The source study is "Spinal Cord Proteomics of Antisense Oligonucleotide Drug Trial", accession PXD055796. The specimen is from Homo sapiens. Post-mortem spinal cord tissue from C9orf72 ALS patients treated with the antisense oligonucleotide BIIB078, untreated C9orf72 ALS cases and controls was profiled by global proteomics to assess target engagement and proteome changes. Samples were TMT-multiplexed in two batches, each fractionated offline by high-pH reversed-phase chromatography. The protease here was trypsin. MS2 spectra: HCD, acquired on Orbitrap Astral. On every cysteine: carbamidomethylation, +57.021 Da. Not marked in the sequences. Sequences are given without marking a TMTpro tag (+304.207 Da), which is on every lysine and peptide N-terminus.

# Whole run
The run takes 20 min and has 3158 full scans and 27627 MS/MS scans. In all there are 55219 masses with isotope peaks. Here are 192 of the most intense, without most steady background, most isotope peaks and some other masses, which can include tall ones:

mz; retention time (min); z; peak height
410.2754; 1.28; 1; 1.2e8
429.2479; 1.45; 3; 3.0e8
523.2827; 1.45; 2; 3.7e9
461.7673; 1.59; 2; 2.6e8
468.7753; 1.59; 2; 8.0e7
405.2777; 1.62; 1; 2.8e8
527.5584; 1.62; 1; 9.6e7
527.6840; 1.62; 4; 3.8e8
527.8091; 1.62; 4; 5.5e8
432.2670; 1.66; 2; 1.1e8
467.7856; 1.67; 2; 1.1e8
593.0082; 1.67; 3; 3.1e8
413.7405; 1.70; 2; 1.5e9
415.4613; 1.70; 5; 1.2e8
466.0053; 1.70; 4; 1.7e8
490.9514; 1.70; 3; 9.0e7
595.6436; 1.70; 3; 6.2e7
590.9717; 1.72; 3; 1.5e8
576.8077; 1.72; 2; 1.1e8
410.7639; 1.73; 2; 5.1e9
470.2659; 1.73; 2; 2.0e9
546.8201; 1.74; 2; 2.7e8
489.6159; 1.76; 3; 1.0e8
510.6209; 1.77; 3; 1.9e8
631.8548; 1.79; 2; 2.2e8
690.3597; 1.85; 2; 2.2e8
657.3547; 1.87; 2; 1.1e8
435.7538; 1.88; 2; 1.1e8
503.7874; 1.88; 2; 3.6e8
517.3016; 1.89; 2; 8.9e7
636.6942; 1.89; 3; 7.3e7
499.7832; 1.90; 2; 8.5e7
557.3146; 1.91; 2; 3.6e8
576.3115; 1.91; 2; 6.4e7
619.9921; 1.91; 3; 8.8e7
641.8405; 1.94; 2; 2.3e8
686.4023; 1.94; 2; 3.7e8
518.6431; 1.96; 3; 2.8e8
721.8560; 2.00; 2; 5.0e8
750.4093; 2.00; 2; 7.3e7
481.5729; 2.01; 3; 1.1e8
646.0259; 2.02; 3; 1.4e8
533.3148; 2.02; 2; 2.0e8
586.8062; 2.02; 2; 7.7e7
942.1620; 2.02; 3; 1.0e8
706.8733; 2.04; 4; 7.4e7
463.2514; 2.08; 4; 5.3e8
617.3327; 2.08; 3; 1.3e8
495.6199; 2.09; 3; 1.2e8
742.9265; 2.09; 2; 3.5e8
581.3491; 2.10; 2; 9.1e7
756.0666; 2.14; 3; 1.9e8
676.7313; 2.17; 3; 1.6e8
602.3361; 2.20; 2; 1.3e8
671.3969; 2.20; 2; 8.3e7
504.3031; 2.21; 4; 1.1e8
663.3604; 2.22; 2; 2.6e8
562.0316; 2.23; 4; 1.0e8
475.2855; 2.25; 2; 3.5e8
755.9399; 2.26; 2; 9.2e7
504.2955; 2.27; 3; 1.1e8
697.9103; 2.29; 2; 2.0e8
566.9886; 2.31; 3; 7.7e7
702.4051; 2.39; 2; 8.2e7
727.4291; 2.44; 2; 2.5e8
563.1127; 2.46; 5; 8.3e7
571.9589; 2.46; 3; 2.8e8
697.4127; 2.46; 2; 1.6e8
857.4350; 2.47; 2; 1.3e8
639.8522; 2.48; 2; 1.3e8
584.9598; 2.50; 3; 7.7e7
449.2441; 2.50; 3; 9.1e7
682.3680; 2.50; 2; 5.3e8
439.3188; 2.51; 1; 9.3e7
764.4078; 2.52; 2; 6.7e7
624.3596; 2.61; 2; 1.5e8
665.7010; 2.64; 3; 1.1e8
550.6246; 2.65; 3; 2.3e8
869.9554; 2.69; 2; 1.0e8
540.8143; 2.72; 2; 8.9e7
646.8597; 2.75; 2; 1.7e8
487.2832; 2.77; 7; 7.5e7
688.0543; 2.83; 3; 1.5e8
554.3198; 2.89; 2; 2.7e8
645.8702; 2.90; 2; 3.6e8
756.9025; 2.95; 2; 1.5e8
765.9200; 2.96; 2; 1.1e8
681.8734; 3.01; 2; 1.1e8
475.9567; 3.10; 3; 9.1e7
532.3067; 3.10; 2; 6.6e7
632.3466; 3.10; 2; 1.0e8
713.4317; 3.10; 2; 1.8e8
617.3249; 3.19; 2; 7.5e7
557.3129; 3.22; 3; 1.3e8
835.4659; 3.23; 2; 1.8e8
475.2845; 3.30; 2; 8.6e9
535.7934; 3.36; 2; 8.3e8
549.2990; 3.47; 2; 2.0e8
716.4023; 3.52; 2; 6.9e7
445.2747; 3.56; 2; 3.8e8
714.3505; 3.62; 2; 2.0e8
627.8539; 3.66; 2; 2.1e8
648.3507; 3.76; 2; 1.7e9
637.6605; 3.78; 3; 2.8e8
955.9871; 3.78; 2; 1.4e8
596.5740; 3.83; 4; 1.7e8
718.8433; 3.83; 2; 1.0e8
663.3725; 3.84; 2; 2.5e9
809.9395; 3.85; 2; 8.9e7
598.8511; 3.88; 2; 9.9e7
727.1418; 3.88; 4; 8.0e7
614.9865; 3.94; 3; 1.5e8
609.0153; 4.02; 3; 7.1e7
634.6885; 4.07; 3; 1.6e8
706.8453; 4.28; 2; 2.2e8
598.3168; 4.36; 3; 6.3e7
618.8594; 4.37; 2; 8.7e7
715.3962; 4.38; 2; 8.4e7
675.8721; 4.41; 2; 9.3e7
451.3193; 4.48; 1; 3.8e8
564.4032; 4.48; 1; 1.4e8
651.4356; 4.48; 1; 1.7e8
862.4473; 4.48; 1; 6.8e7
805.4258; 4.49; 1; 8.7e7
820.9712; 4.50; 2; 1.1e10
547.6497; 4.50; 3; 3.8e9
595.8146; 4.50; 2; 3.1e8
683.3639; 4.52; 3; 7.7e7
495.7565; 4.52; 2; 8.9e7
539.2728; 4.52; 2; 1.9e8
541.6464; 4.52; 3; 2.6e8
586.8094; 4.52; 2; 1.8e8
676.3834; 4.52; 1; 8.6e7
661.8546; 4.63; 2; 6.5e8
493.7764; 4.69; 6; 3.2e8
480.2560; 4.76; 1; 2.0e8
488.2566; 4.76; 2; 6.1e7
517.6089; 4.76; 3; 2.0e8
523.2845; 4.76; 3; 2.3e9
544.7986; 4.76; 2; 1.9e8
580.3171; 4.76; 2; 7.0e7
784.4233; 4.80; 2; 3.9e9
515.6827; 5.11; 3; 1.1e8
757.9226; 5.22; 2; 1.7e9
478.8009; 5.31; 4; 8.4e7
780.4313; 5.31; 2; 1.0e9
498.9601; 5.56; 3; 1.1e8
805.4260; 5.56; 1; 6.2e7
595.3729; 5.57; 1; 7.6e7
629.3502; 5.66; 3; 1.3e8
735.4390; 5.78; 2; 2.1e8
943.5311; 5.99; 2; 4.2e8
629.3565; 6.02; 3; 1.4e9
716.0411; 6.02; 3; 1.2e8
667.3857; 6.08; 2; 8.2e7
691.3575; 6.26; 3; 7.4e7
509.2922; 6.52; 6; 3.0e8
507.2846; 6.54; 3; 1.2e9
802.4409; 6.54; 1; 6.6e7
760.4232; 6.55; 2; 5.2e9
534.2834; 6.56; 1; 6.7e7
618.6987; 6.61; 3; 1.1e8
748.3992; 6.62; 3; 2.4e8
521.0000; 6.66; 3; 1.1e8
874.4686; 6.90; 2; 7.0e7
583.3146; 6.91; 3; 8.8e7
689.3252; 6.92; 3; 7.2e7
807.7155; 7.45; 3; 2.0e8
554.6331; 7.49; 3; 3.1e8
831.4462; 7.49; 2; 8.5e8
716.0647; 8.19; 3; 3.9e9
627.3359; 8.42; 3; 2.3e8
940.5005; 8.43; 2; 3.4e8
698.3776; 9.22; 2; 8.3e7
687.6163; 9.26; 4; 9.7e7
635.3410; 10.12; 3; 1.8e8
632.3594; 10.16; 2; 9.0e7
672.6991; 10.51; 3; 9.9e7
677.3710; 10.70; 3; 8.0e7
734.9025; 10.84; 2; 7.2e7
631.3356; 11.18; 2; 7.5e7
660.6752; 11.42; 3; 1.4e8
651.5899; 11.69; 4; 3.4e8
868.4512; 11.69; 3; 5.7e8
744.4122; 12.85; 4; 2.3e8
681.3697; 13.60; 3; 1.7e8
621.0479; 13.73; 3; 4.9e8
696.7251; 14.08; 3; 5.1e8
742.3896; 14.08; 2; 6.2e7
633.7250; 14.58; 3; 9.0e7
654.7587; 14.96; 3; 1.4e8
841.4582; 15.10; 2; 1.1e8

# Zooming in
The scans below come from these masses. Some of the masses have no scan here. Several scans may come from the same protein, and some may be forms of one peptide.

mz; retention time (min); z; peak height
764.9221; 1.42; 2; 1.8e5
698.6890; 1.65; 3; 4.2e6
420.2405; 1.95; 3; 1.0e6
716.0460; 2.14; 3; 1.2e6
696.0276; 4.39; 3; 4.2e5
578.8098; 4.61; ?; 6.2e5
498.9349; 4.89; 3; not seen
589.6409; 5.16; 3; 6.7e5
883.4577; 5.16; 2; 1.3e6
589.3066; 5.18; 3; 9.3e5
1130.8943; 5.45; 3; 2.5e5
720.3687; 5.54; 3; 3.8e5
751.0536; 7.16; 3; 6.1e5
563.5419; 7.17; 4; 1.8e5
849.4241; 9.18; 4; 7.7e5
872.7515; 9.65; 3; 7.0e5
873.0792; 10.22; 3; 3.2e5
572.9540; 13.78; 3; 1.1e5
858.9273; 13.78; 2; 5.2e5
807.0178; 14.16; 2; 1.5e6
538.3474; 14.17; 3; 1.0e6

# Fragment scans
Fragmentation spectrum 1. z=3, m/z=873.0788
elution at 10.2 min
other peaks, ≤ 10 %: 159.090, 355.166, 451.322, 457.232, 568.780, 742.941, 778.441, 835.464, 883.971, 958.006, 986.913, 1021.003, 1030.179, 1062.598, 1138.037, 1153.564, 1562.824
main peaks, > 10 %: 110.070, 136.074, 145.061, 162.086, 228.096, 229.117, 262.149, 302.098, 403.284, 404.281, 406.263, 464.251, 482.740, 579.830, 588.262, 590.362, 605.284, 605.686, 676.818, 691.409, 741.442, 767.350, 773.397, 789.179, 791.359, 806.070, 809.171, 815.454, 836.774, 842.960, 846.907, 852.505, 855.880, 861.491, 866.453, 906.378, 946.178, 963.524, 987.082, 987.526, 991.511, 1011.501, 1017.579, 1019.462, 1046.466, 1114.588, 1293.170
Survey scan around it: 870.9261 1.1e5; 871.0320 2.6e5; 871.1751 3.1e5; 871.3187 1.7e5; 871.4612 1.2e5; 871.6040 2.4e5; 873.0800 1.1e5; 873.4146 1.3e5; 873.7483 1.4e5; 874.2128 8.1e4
Fragment matches: 262.149 [y2] | 605.284 [y5] | 791.359 [y7] | 906.378 [y8] | 1019.462 [y9] | 404.281 [b1] | 590.362 [b2] | 691.409 [b3] | 778.441 [b4] | 835.464 [b5] | 963.524 [b6] | 1062.598 [b7] | 588.262 [y5-NH3] | 302.098 [DAD internal] | 136.074 [immonium Y] | 159.090 [immonium W]
Proposed peptides:
#1 VWTSGQVEEYDLDADDIN(deam)SR (very high)

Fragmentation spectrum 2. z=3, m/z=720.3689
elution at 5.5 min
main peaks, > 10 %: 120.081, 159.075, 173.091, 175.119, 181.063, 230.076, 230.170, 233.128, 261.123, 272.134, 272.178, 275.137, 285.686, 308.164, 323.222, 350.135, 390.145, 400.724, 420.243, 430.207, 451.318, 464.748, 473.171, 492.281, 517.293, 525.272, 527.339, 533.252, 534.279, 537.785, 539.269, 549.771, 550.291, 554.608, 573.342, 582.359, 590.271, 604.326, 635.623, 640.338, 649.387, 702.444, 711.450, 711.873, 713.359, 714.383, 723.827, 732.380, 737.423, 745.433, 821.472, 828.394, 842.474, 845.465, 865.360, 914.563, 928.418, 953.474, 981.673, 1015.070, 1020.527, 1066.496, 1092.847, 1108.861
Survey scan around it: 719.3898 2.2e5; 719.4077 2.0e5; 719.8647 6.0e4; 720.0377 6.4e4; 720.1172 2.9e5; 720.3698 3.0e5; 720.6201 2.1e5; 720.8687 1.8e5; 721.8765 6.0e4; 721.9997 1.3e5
Fragment matches: 451.318 [y1] | 582.359 [y2] | 842.474 [y4] | 420.243 [b1] | 517.293 [b2] | 604.326 [b3] | 732.380 [b4] | 845.465 [b5] | 534.279 [y6-H2O²⁺]
Proposed peptides:
#1 DPSQIDNNEPYMK (very high)

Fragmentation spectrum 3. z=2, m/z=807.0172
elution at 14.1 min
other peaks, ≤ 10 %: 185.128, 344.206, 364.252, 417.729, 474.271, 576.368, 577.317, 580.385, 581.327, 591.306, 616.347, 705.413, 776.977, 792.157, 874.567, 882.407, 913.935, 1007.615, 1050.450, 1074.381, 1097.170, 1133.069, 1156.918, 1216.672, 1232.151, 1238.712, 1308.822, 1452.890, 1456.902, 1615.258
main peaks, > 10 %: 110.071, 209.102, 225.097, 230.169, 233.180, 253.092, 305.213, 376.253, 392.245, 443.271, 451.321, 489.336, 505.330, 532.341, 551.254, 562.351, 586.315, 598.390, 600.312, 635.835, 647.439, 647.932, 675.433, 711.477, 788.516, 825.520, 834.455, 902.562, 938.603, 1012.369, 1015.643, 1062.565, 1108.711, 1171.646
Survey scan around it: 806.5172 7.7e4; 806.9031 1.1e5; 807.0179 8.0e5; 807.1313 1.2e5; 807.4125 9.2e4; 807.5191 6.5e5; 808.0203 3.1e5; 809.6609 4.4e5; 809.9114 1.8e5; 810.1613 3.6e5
Fragment matches: 451.321 [y1] | 598.390 [y2] | 711.477 [y3] | 825.520 [y4] | 938.603 [y5] | 1108.711 [y7] | 392.245 [b1] | 505.330 [b2] | 562.351 [b3] | 675.433 [b4] | 788.516 [b5] | 902.562 [b6] | 1015.643 [b7] | 364.252 [a1] | 647.439 [a4] | 874.567 [a6] | 305.213 [tag ion]
Proposed peptides:
#1 SIGILNIFK (very high)

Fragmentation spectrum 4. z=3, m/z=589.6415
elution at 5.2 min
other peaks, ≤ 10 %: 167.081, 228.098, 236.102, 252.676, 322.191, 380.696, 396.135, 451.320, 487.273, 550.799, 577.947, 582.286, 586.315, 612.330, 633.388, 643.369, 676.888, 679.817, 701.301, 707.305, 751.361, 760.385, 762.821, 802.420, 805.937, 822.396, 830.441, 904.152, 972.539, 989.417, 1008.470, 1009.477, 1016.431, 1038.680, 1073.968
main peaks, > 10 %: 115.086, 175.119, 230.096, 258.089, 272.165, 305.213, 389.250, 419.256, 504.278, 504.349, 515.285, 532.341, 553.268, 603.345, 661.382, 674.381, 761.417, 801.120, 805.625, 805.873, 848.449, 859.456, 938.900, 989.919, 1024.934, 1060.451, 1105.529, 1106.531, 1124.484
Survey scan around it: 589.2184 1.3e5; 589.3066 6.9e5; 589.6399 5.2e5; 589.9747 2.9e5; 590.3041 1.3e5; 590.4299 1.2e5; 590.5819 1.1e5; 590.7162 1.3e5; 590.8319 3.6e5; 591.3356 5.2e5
Fragment matches: 175.119 [y1] | 389.250 [y3] | 504.278 [y4] | 603.345 [y5] | 674.381 [y6] | 761.417 [y7] | 848.449 [y8] | 1008.470 [y9] | 1105.529 [y10] | 553.268 [y10²⁺] | 419.256 [b1] | 532.341 [b2] | 661.382 [b3] | 586.315 [y5-NH3] | 830.441 [y8-H2O] | 643.369 [b3-H2O] | 504.349 [a2] | 633.388 [a3] | 230.096 [PC-CO internal] | 258.089 [PC internal] | 305.213 [tag ion] | 1009.477 [y9 13C] | 1106.531 [y10 13C]
Proposed peptides:
#1 NLEPCSSAVDTLR selected as M+1 (very high)

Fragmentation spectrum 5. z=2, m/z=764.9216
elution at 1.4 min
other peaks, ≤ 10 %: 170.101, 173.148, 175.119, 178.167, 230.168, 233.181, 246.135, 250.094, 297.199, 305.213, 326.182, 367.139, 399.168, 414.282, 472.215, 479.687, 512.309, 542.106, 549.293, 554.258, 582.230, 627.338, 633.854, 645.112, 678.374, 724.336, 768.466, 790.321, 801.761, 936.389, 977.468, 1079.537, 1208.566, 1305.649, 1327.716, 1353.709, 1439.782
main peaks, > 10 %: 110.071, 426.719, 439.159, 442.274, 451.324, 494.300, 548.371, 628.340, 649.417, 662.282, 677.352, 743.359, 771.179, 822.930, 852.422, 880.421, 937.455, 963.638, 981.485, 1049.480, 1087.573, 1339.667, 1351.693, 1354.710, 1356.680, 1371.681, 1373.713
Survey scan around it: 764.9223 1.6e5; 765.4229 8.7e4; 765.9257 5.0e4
Fragment matches: 451.324 [y1] | 548.371 [y2] | 649.417 [y3] | 1087.573 [y7] | 442.274 [b1] | 628.340 [b3] | 743.359 [b4] | 880.421 [b5] | 981.485 [b6] | 768.466 [y4-H2O] | 414.282 [a1] | 439.159 [ADDH internal] | 110.071 [immonium H] | 305.213 [tag ion]
Proposed peptides:
#1 HADDHTPK (very high)

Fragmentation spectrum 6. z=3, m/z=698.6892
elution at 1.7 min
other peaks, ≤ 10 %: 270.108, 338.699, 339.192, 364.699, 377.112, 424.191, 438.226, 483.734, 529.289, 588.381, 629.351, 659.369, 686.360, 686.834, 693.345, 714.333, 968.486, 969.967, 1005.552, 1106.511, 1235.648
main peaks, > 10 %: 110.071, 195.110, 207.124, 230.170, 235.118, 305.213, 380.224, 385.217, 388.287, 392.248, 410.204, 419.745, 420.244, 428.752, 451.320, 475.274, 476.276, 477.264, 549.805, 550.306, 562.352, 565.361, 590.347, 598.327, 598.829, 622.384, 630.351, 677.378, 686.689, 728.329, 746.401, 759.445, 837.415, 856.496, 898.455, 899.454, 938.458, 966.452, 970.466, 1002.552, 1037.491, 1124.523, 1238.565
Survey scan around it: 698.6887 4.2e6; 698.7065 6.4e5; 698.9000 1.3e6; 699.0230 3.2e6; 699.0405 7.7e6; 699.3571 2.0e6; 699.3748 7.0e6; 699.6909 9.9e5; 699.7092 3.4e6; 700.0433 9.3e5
Fragment matches: 451.320 [y1] | 565.361 [y2] | 622.384 [y3] | 759.445 [y4] | 380.224 [y4²⁺] | 856.496 [y5] | 428.752 [y5²⁺] | 529.289 [y7²⁺] | 420.244 [b1] | 477.264 [b2] | 590.347 [b3] | 677.378 [b4] | 837.415 [b5] | 966.452 [b6] | 1037.491 [b7] | 1124.523 [b8] | 1238.565 [b9] | 659.369 [b4-H2O] | 1106.511 [b8-H2O] | 728.329 [b11-NH3²⁺] | 392.248 [a1] | 562.352 [a3] | 938.458 [a6] | 207.124 [PH-CO internal] | 235.118 [PH internal] | 377.112 [SCE internal] | 110.071 [immonium H] | 305.213 [tag ion]
Proposed peptides:
#1 DGISCEASNPHGNK (very high)

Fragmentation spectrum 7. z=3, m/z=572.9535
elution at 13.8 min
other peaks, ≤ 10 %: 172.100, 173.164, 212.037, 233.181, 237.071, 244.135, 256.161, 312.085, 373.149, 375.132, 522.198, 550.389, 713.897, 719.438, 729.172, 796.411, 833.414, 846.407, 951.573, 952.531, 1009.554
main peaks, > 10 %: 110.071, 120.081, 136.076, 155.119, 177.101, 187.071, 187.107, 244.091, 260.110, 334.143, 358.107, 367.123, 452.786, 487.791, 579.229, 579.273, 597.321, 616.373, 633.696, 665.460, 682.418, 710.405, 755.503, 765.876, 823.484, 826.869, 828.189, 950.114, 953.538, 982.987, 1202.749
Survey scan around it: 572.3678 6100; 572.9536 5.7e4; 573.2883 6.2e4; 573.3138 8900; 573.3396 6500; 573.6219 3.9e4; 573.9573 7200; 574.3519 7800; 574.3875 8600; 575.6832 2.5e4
Fragment matches: 187.107 [y2] | 597.321 [b2] | 710.405 [b3] | 823.484 [b4] | 952.531 [b5] | 1009.554 [b6] | 375.132 [ENM internal] | 522.198 [FENM internal] | 120.081 [immonium F] | 136.076 [immonium Y]
Proposed peptides:
#1 EYIIEGFENMPA (very high)

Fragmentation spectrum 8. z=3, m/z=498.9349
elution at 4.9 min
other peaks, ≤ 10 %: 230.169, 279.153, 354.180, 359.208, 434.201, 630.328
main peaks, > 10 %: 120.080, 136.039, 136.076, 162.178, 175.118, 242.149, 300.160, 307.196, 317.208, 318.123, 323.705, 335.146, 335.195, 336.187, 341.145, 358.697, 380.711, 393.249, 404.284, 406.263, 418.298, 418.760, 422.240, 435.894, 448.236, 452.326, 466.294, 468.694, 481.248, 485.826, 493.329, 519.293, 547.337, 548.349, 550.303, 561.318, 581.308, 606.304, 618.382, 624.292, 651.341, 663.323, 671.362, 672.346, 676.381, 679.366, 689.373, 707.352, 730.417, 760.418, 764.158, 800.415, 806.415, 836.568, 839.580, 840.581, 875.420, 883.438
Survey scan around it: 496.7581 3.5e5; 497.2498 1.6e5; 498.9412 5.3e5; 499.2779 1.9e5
Fragment matches: 175.118 [y1] | 335.146 [y2] | 448.236 [y3] | 561.318 [y4] | 689.373 [y5] | 606.304 [b3] | 707.352 [b4] | 806.415 [b5] | 318.123 [y2-NH3] | 672.346 [y5-NH3] | 406.263 [a1]
Proposed peptides:
#1 EGDTVQLLCR (very high)

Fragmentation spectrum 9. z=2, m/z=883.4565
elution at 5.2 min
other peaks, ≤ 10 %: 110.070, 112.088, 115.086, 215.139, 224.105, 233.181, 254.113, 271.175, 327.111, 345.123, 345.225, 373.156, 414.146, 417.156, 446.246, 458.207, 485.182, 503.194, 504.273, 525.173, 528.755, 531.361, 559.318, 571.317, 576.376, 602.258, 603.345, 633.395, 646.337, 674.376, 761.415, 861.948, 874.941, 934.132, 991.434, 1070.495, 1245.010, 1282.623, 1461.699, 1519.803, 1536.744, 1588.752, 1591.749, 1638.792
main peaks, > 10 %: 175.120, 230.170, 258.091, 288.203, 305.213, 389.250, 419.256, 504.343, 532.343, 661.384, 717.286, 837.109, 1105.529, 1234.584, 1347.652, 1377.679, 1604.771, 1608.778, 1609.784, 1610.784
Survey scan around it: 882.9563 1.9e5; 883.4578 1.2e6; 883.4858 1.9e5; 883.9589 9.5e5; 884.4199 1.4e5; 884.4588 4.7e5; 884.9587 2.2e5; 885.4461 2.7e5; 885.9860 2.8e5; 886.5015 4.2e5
Fragment matches: 175.120 [y1] | 288.203 [y2] | 389.250 [y3] | 504.273 [y4] | 603.345 [y5] | 674.376 [y6] | 761.415 [y7] | 1105.529 [y10] | 1234.584 [y11] | 1347.652 [y12] | 419.256 [b1] | 532.343 [b2] | 661.384 [b3] | 1377.679 [b10] | 271.175 [y2-NH3] | 1461.699 [b11-NH3] | 504.343 [a2] | 633.395 [a3] | 874.941 [prec-NH3²⁺] | 215.139 [TL internal] | 258.091 [PC internal] | 327.111 [PCS-H2O internal] | 345.123 [PCS internal] | 503.194 [PCSSA internal] | 602.258 [PCSSAV internal] | 112.088 [immonium R-NH3] | 305.213 [tag ion]
Proposed peptides:
#1 NLEPCSSAVDTLR (very high)

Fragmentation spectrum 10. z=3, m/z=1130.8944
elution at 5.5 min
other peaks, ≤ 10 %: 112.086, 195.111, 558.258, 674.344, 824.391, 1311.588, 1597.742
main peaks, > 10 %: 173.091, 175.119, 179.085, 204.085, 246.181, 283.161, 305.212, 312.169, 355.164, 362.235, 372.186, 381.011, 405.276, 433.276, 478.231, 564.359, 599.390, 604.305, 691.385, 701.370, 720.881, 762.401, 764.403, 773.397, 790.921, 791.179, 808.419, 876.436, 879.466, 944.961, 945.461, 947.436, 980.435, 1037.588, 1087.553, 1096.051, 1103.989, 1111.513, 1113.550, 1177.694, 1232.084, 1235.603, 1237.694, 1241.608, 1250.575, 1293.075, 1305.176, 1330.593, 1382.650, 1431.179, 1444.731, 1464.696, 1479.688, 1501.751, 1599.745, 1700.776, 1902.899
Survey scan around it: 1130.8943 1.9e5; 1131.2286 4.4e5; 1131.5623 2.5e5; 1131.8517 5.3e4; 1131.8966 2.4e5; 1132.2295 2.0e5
Fragment matches: 175.119 [y1] | 876.436 [y10] | 1501.751 [y16] | 1902.899 [y20] | 1382.650 [y29²⁺] | 1431.179 [y30²⁺] | 1479.688 [y31²⁺] | 362.235 [b1] | 433.276 [b2] | 701.370 [b12²⁺] | 773.397 [b14²⁺] | 945.461 [b17²⁺] | 558.258 [y7-NH3] | 1232.084 [y26-H2O²⁺] | 764.403 [b14-H2O²⁺] | 1113.550 [b20-H2O²⁺] | 1599.745 [b32-H2O²⁺] | 405.276 [a2] | 355.164 [EQP internal] | 478.231 [PPPGE internal] | 112.086 [immonium R-NH3] | 305.212 [tag ion]
Proposed peptides:
#1 GAPPPGEPGLSHSGSEQPEQTGLLMGGASGGAR (high)

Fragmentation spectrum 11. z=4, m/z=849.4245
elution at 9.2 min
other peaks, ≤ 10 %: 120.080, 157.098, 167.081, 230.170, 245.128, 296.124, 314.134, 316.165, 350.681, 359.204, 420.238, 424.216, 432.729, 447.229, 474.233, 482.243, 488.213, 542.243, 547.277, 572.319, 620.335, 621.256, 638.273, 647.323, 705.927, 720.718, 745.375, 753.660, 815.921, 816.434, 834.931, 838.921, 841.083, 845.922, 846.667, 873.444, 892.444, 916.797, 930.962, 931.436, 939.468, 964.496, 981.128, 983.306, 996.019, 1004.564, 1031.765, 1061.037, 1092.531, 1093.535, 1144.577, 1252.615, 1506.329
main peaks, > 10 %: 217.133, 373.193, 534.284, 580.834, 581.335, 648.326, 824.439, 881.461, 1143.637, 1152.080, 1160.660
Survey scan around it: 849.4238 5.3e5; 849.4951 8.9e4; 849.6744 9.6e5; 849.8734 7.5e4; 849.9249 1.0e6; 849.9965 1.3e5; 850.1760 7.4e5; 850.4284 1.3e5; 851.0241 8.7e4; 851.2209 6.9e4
Fragment matches: 359.204 [y3] | 1160.660 [y10] | 580.834 [y10²⁺] | 824.439 [y14²⁺] | 881.461 [y15²⁺] | 1152.080 [y20²⁺] | 420.238 [b1] | 534.284 [b3] | 648.326 [b4] | 745.375 [b5] | 892.444 [b6] | 1092.531 [b8] | 245.128 [y2-NH3] | 1143.637 [y10-NH3] | 572.319 [y10-NH3²⁺] | 815.921 [y14-NH3²⁺] | 620.335 [a4] | 296.124 [EPS-H2O internal] | 314.134 [EPS internal] | 316.165 [PFA internal] | 488.213 [PFQD internal] | 542.243 [PSELD internal] | 120.080 [immonium F] | 581.335 [y10²⁺ 13C] | 1093.535 [b8 13C]
Proposed peptides:
#1 DGGNPFAEPSELDNPFQDPAVIQHRPSR (high)

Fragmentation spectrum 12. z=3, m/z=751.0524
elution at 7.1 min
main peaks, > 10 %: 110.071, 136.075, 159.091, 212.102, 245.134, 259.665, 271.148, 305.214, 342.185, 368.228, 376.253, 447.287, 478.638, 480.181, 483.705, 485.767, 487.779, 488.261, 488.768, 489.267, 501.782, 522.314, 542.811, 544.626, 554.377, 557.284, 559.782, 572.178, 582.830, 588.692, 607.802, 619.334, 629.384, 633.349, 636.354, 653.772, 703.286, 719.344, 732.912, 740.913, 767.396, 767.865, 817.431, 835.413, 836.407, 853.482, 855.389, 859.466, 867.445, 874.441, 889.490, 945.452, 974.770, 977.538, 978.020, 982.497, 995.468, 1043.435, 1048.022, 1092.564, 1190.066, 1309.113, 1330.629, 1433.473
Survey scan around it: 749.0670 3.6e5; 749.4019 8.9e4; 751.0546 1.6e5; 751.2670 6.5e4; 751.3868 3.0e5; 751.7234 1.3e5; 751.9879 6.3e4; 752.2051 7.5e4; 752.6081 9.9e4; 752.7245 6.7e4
Fragment matches: 522.314 [y4] | 636.354 [y5] | 767.396 [y6] | 977.538 [y8] | 489.267 [y8²⁺] | 1092.564 [y9] | 376.253 [b1] | 447.287 [b2] | 633.349 [b4] | 835.413 [b6] | 982.497 [b16²⁺] | 619.334 [y5-NH3] | 342.185 [PLM internal] | 110.071 [immonium H] | 305.214 [tag ion]
Proposed peptides:
#1 AAADSDPNLDPLMNPHIR (very high)

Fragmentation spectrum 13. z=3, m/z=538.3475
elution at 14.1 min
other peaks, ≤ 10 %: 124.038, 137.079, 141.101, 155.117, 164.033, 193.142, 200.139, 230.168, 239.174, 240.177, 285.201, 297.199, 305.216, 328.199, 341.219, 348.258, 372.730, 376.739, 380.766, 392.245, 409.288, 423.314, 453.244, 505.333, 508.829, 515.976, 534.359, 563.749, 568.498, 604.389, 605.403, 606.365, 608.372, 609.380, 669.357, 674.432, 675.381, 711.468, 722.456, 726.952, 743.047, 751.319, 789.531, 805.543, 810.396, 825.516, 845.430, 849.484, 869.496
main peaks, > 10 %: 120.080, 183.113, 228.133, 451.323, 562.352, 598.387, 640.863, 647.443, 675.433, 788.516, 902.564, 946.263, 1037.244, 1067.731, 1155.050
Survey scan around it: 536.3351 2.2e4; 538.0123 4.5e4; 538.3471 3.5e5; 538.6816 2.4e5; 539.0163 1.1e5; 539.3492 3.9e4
The same neutral mass as scan 3, in a different charge state and at about the same time. Shared peaks include scan 3's b3, b4, b5, b6, y1, y2, y3 and y4.
Fragment matches: 451.323 [y1] | 598.387 [y2] | 711.468 [y3] | 825.516 [y4] | 392.245 [b1] | 505.333 [b2] | 562.352 [b3] | 675.433 [b4] | 788.516 [b5] | 902.564 [b6] | 534.359 [a3] | 647.443 [a4] | 200.139 [LN-CO internal] | 228.133 [LN internal] | 341.219 [ILN internal] | 120.080 [immonium F] | 305.216 [tag ion]
Proposed peptides:
#1 SIGILNIFK (very high)

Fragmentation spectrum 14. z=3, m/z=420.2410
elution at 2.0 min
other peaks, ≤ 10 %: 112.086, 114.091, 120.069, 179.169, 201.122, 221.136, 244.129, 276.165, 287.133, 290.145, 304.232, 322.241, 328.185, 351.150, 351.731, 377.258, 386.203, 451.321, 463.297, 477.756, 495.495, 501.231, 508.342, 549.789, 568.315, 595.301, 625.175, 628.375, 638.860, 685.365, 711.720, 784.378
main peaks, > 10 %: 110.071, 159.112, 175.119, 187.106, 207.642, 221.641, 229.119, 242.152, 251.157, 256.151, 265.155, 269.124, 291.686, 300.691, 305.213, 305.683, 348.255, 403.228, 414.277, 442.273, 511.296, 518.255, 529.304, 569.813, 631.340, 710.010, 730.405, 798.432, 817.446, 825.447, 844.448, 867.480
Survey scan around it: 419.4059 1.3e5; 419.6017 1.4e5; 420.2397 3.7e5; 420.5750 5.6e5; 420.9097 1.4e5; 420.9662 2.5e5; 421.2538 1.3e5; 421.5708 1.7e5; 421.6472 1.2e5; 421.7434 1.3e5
Fragment matches: 175.119 [y1] | 403.228 [y3] | 518.255 [y4] | 631.340 [y5] | 730.405 [y6] | 817.446 [y7] | 442.273 [b1] | 221.641 [b1²⁺] | 529.304 [b2] | 265.155 [b2²⁺] | 628.375 [b3] | 287.133 [y2-NH3] | 386.203 [y3-NH3] | 501.231 [y4-NH3] | 511.296 [b2-H2O] | 256.151 [b2-H2O²⁺] | 305.683 [b3-H2O²⁺] | 414.277 [a1] | 159.112 [SV-CO internal] | 187.106 [SV internal] | 201.122 [LD-CO internal] | 229.119 [LD internal] | 328.185 [VLD internal] | 110.071 [immonium H] | 112.086 [immonium R-NH3] | 305.213 [tag ion]
Proposed peptides:
#1 HSVLDVER (very high)

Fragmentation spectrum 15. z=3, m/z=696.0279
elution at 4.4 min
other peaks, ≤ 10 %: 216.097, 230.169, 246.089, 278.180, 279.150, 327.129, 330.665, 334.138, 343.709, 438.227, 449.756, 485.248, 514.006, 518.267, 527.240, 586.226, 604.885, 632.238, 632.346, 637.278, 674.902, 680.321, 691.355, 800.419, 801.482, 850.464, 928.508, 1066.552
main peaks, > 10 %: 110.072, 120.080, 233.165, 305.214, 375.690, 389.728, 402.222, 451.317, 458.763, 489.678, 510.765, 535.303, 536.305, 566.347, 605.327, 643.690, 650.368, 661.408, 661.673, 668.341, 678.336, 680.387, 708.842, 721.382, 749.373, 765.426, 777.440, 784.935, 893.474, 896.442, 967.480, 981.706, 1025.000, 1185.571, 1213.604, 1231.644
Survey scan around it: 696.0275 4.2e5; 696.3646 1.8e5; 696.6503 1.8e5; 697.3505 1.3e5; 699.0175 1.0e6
Fragment matches: 451.317 [y1] | 566.347 [y2] | 680.387 [y3] | 777.440 [y4] | 510.765 [y6²⁺] | 678.336 [b5] | 749.373 [b6] | 896.442 [b7] | 967.480 [b8] | 1066.552 [b9] | 438.227 [y5-NH3²⁺] | 536.305 [a3] | 721.382 [a6] | 327.129 [DPN internal] | 120.080 [immonium F] | 305.214 [tag ion]
Proposed peptides:
#1 GDSGGAFAVQDPNDK (very high)

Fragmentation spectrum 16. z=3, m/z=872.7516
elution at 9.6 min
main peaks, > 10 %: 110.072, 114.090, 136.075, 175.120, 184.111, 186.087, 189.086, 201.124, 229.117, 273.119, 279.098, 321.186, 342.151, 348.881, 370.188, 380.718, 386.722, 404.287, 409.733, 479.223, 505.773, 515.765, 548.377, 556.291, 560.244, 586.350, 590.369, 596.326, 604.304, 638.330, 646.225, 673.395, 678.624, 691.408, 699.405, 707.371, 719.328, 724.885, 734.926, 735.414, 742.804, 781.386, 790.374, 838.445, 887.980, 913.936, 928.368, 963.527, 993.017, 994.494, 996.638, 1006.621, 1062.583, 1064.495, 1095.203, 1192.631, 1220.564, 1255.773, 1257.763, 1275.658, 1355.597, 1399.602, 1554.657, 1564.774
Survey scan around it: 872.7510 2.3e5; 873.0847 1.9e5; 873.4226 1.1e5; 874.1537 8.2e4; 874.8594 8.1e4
Relative to scan 1, the neutral mass is about 0.98 Da lighter. Shared peaks include that scan's b1, b2, b3, b6 and b7. Shifted by that mass: that scan's y5 to 604.304, y7 to 790.374.
Fragment matches: 175.120 [y1] | 604.304 [y5] | 719.328 [y6] | 790.374 [y7] | 1554.657 [y13] | 404.287 [b1] | 590.369 [b2] | 691.408 [b3] | 963.527 [b6] | 1062.583 [b7] | 673.395 [b3-H2O] | 273.119 [SGQ internal] | 136.075 [immonium Y]
Proposed peptides:
#1 VWTSGQVEEYDLDADDINSR (high)

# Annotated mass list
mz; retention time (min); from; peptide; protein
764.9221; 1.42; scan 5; HADDHTPK; TJP1
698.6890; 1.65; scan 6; DGISCEASNPHGNK; BCAM
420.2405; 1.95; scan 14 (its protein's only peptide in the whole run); HSVLDVER; VASH1 (rests on one peptide)
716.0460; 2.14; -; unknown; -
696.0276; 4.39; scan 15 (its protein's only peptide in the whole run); GDSGGAFAVQDPNDK; C1S (rests on one peptide)
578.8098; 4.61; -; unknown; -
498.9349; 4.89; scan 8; EGDTVQLLCR; BCAM
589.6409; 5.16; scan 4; NLEPCSSAVDTLR selected as M+1; MROH1
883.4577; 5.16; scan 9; NLEPCSSAVDTLR; MROH1
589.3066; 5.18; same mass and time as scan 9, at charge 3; NLEPCSSAVDTLR; MROH1
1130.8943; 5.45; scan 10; GAPPPGEPGLSHSGSEQPEQTGLLMGGASGGAR; BCAM
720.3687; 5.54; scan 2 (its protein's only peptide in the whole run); DPSQIDNNEPYMK; EIF3I (rests on one peptide)
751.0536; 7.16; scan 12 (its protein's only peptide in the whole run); AAADSDPNLDPLMNPHIR; ZFPL1 (rests on one peptide)
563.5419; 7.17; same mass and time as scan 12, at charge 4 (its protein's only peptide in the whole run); AAADSDPNLDPLMNPHIR; ZFPL1 (rests on one peptide)
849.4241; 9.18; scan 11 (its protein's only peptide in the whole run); DGGNPFAEPSELDNPFQDPAVIQHRPSR; SCAMP3 (rests on one peptide)
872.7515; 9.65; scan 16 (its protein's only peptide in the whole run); VWTSGQVEEYDLDADDINSR; AQP1 (rests on one peptide)
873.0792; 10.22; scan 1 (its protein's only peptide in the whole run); VWTSGQVEEYDLDADDIN(deam)SR; AQP1 (rests on one peptide)
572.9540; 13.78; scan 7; EYIIEGFENMPA; PTGR1
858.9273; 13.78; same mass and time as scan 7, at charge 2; EYIIEGFENMPA; PTGR1
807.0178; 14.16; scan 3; SIGILNIFK; MROH1
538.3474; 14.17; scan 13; SIGILNIFK; MROH1

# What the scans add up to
- Scans 3, 4, 9 and 13: 2 peptides of Maestro heat-like repeat-containing protein family member 1 (MROH1, Q8NDA8). These scans cover residues 718-726 and 1259-1271 of its 1641 residues.
- Scans 6, 8 and 10: 3 peptides of Basal cell adhesion molecule (BCAM, P50895). These scans cover residues 283-292, 518-531 and 586-618 of its 628 residues.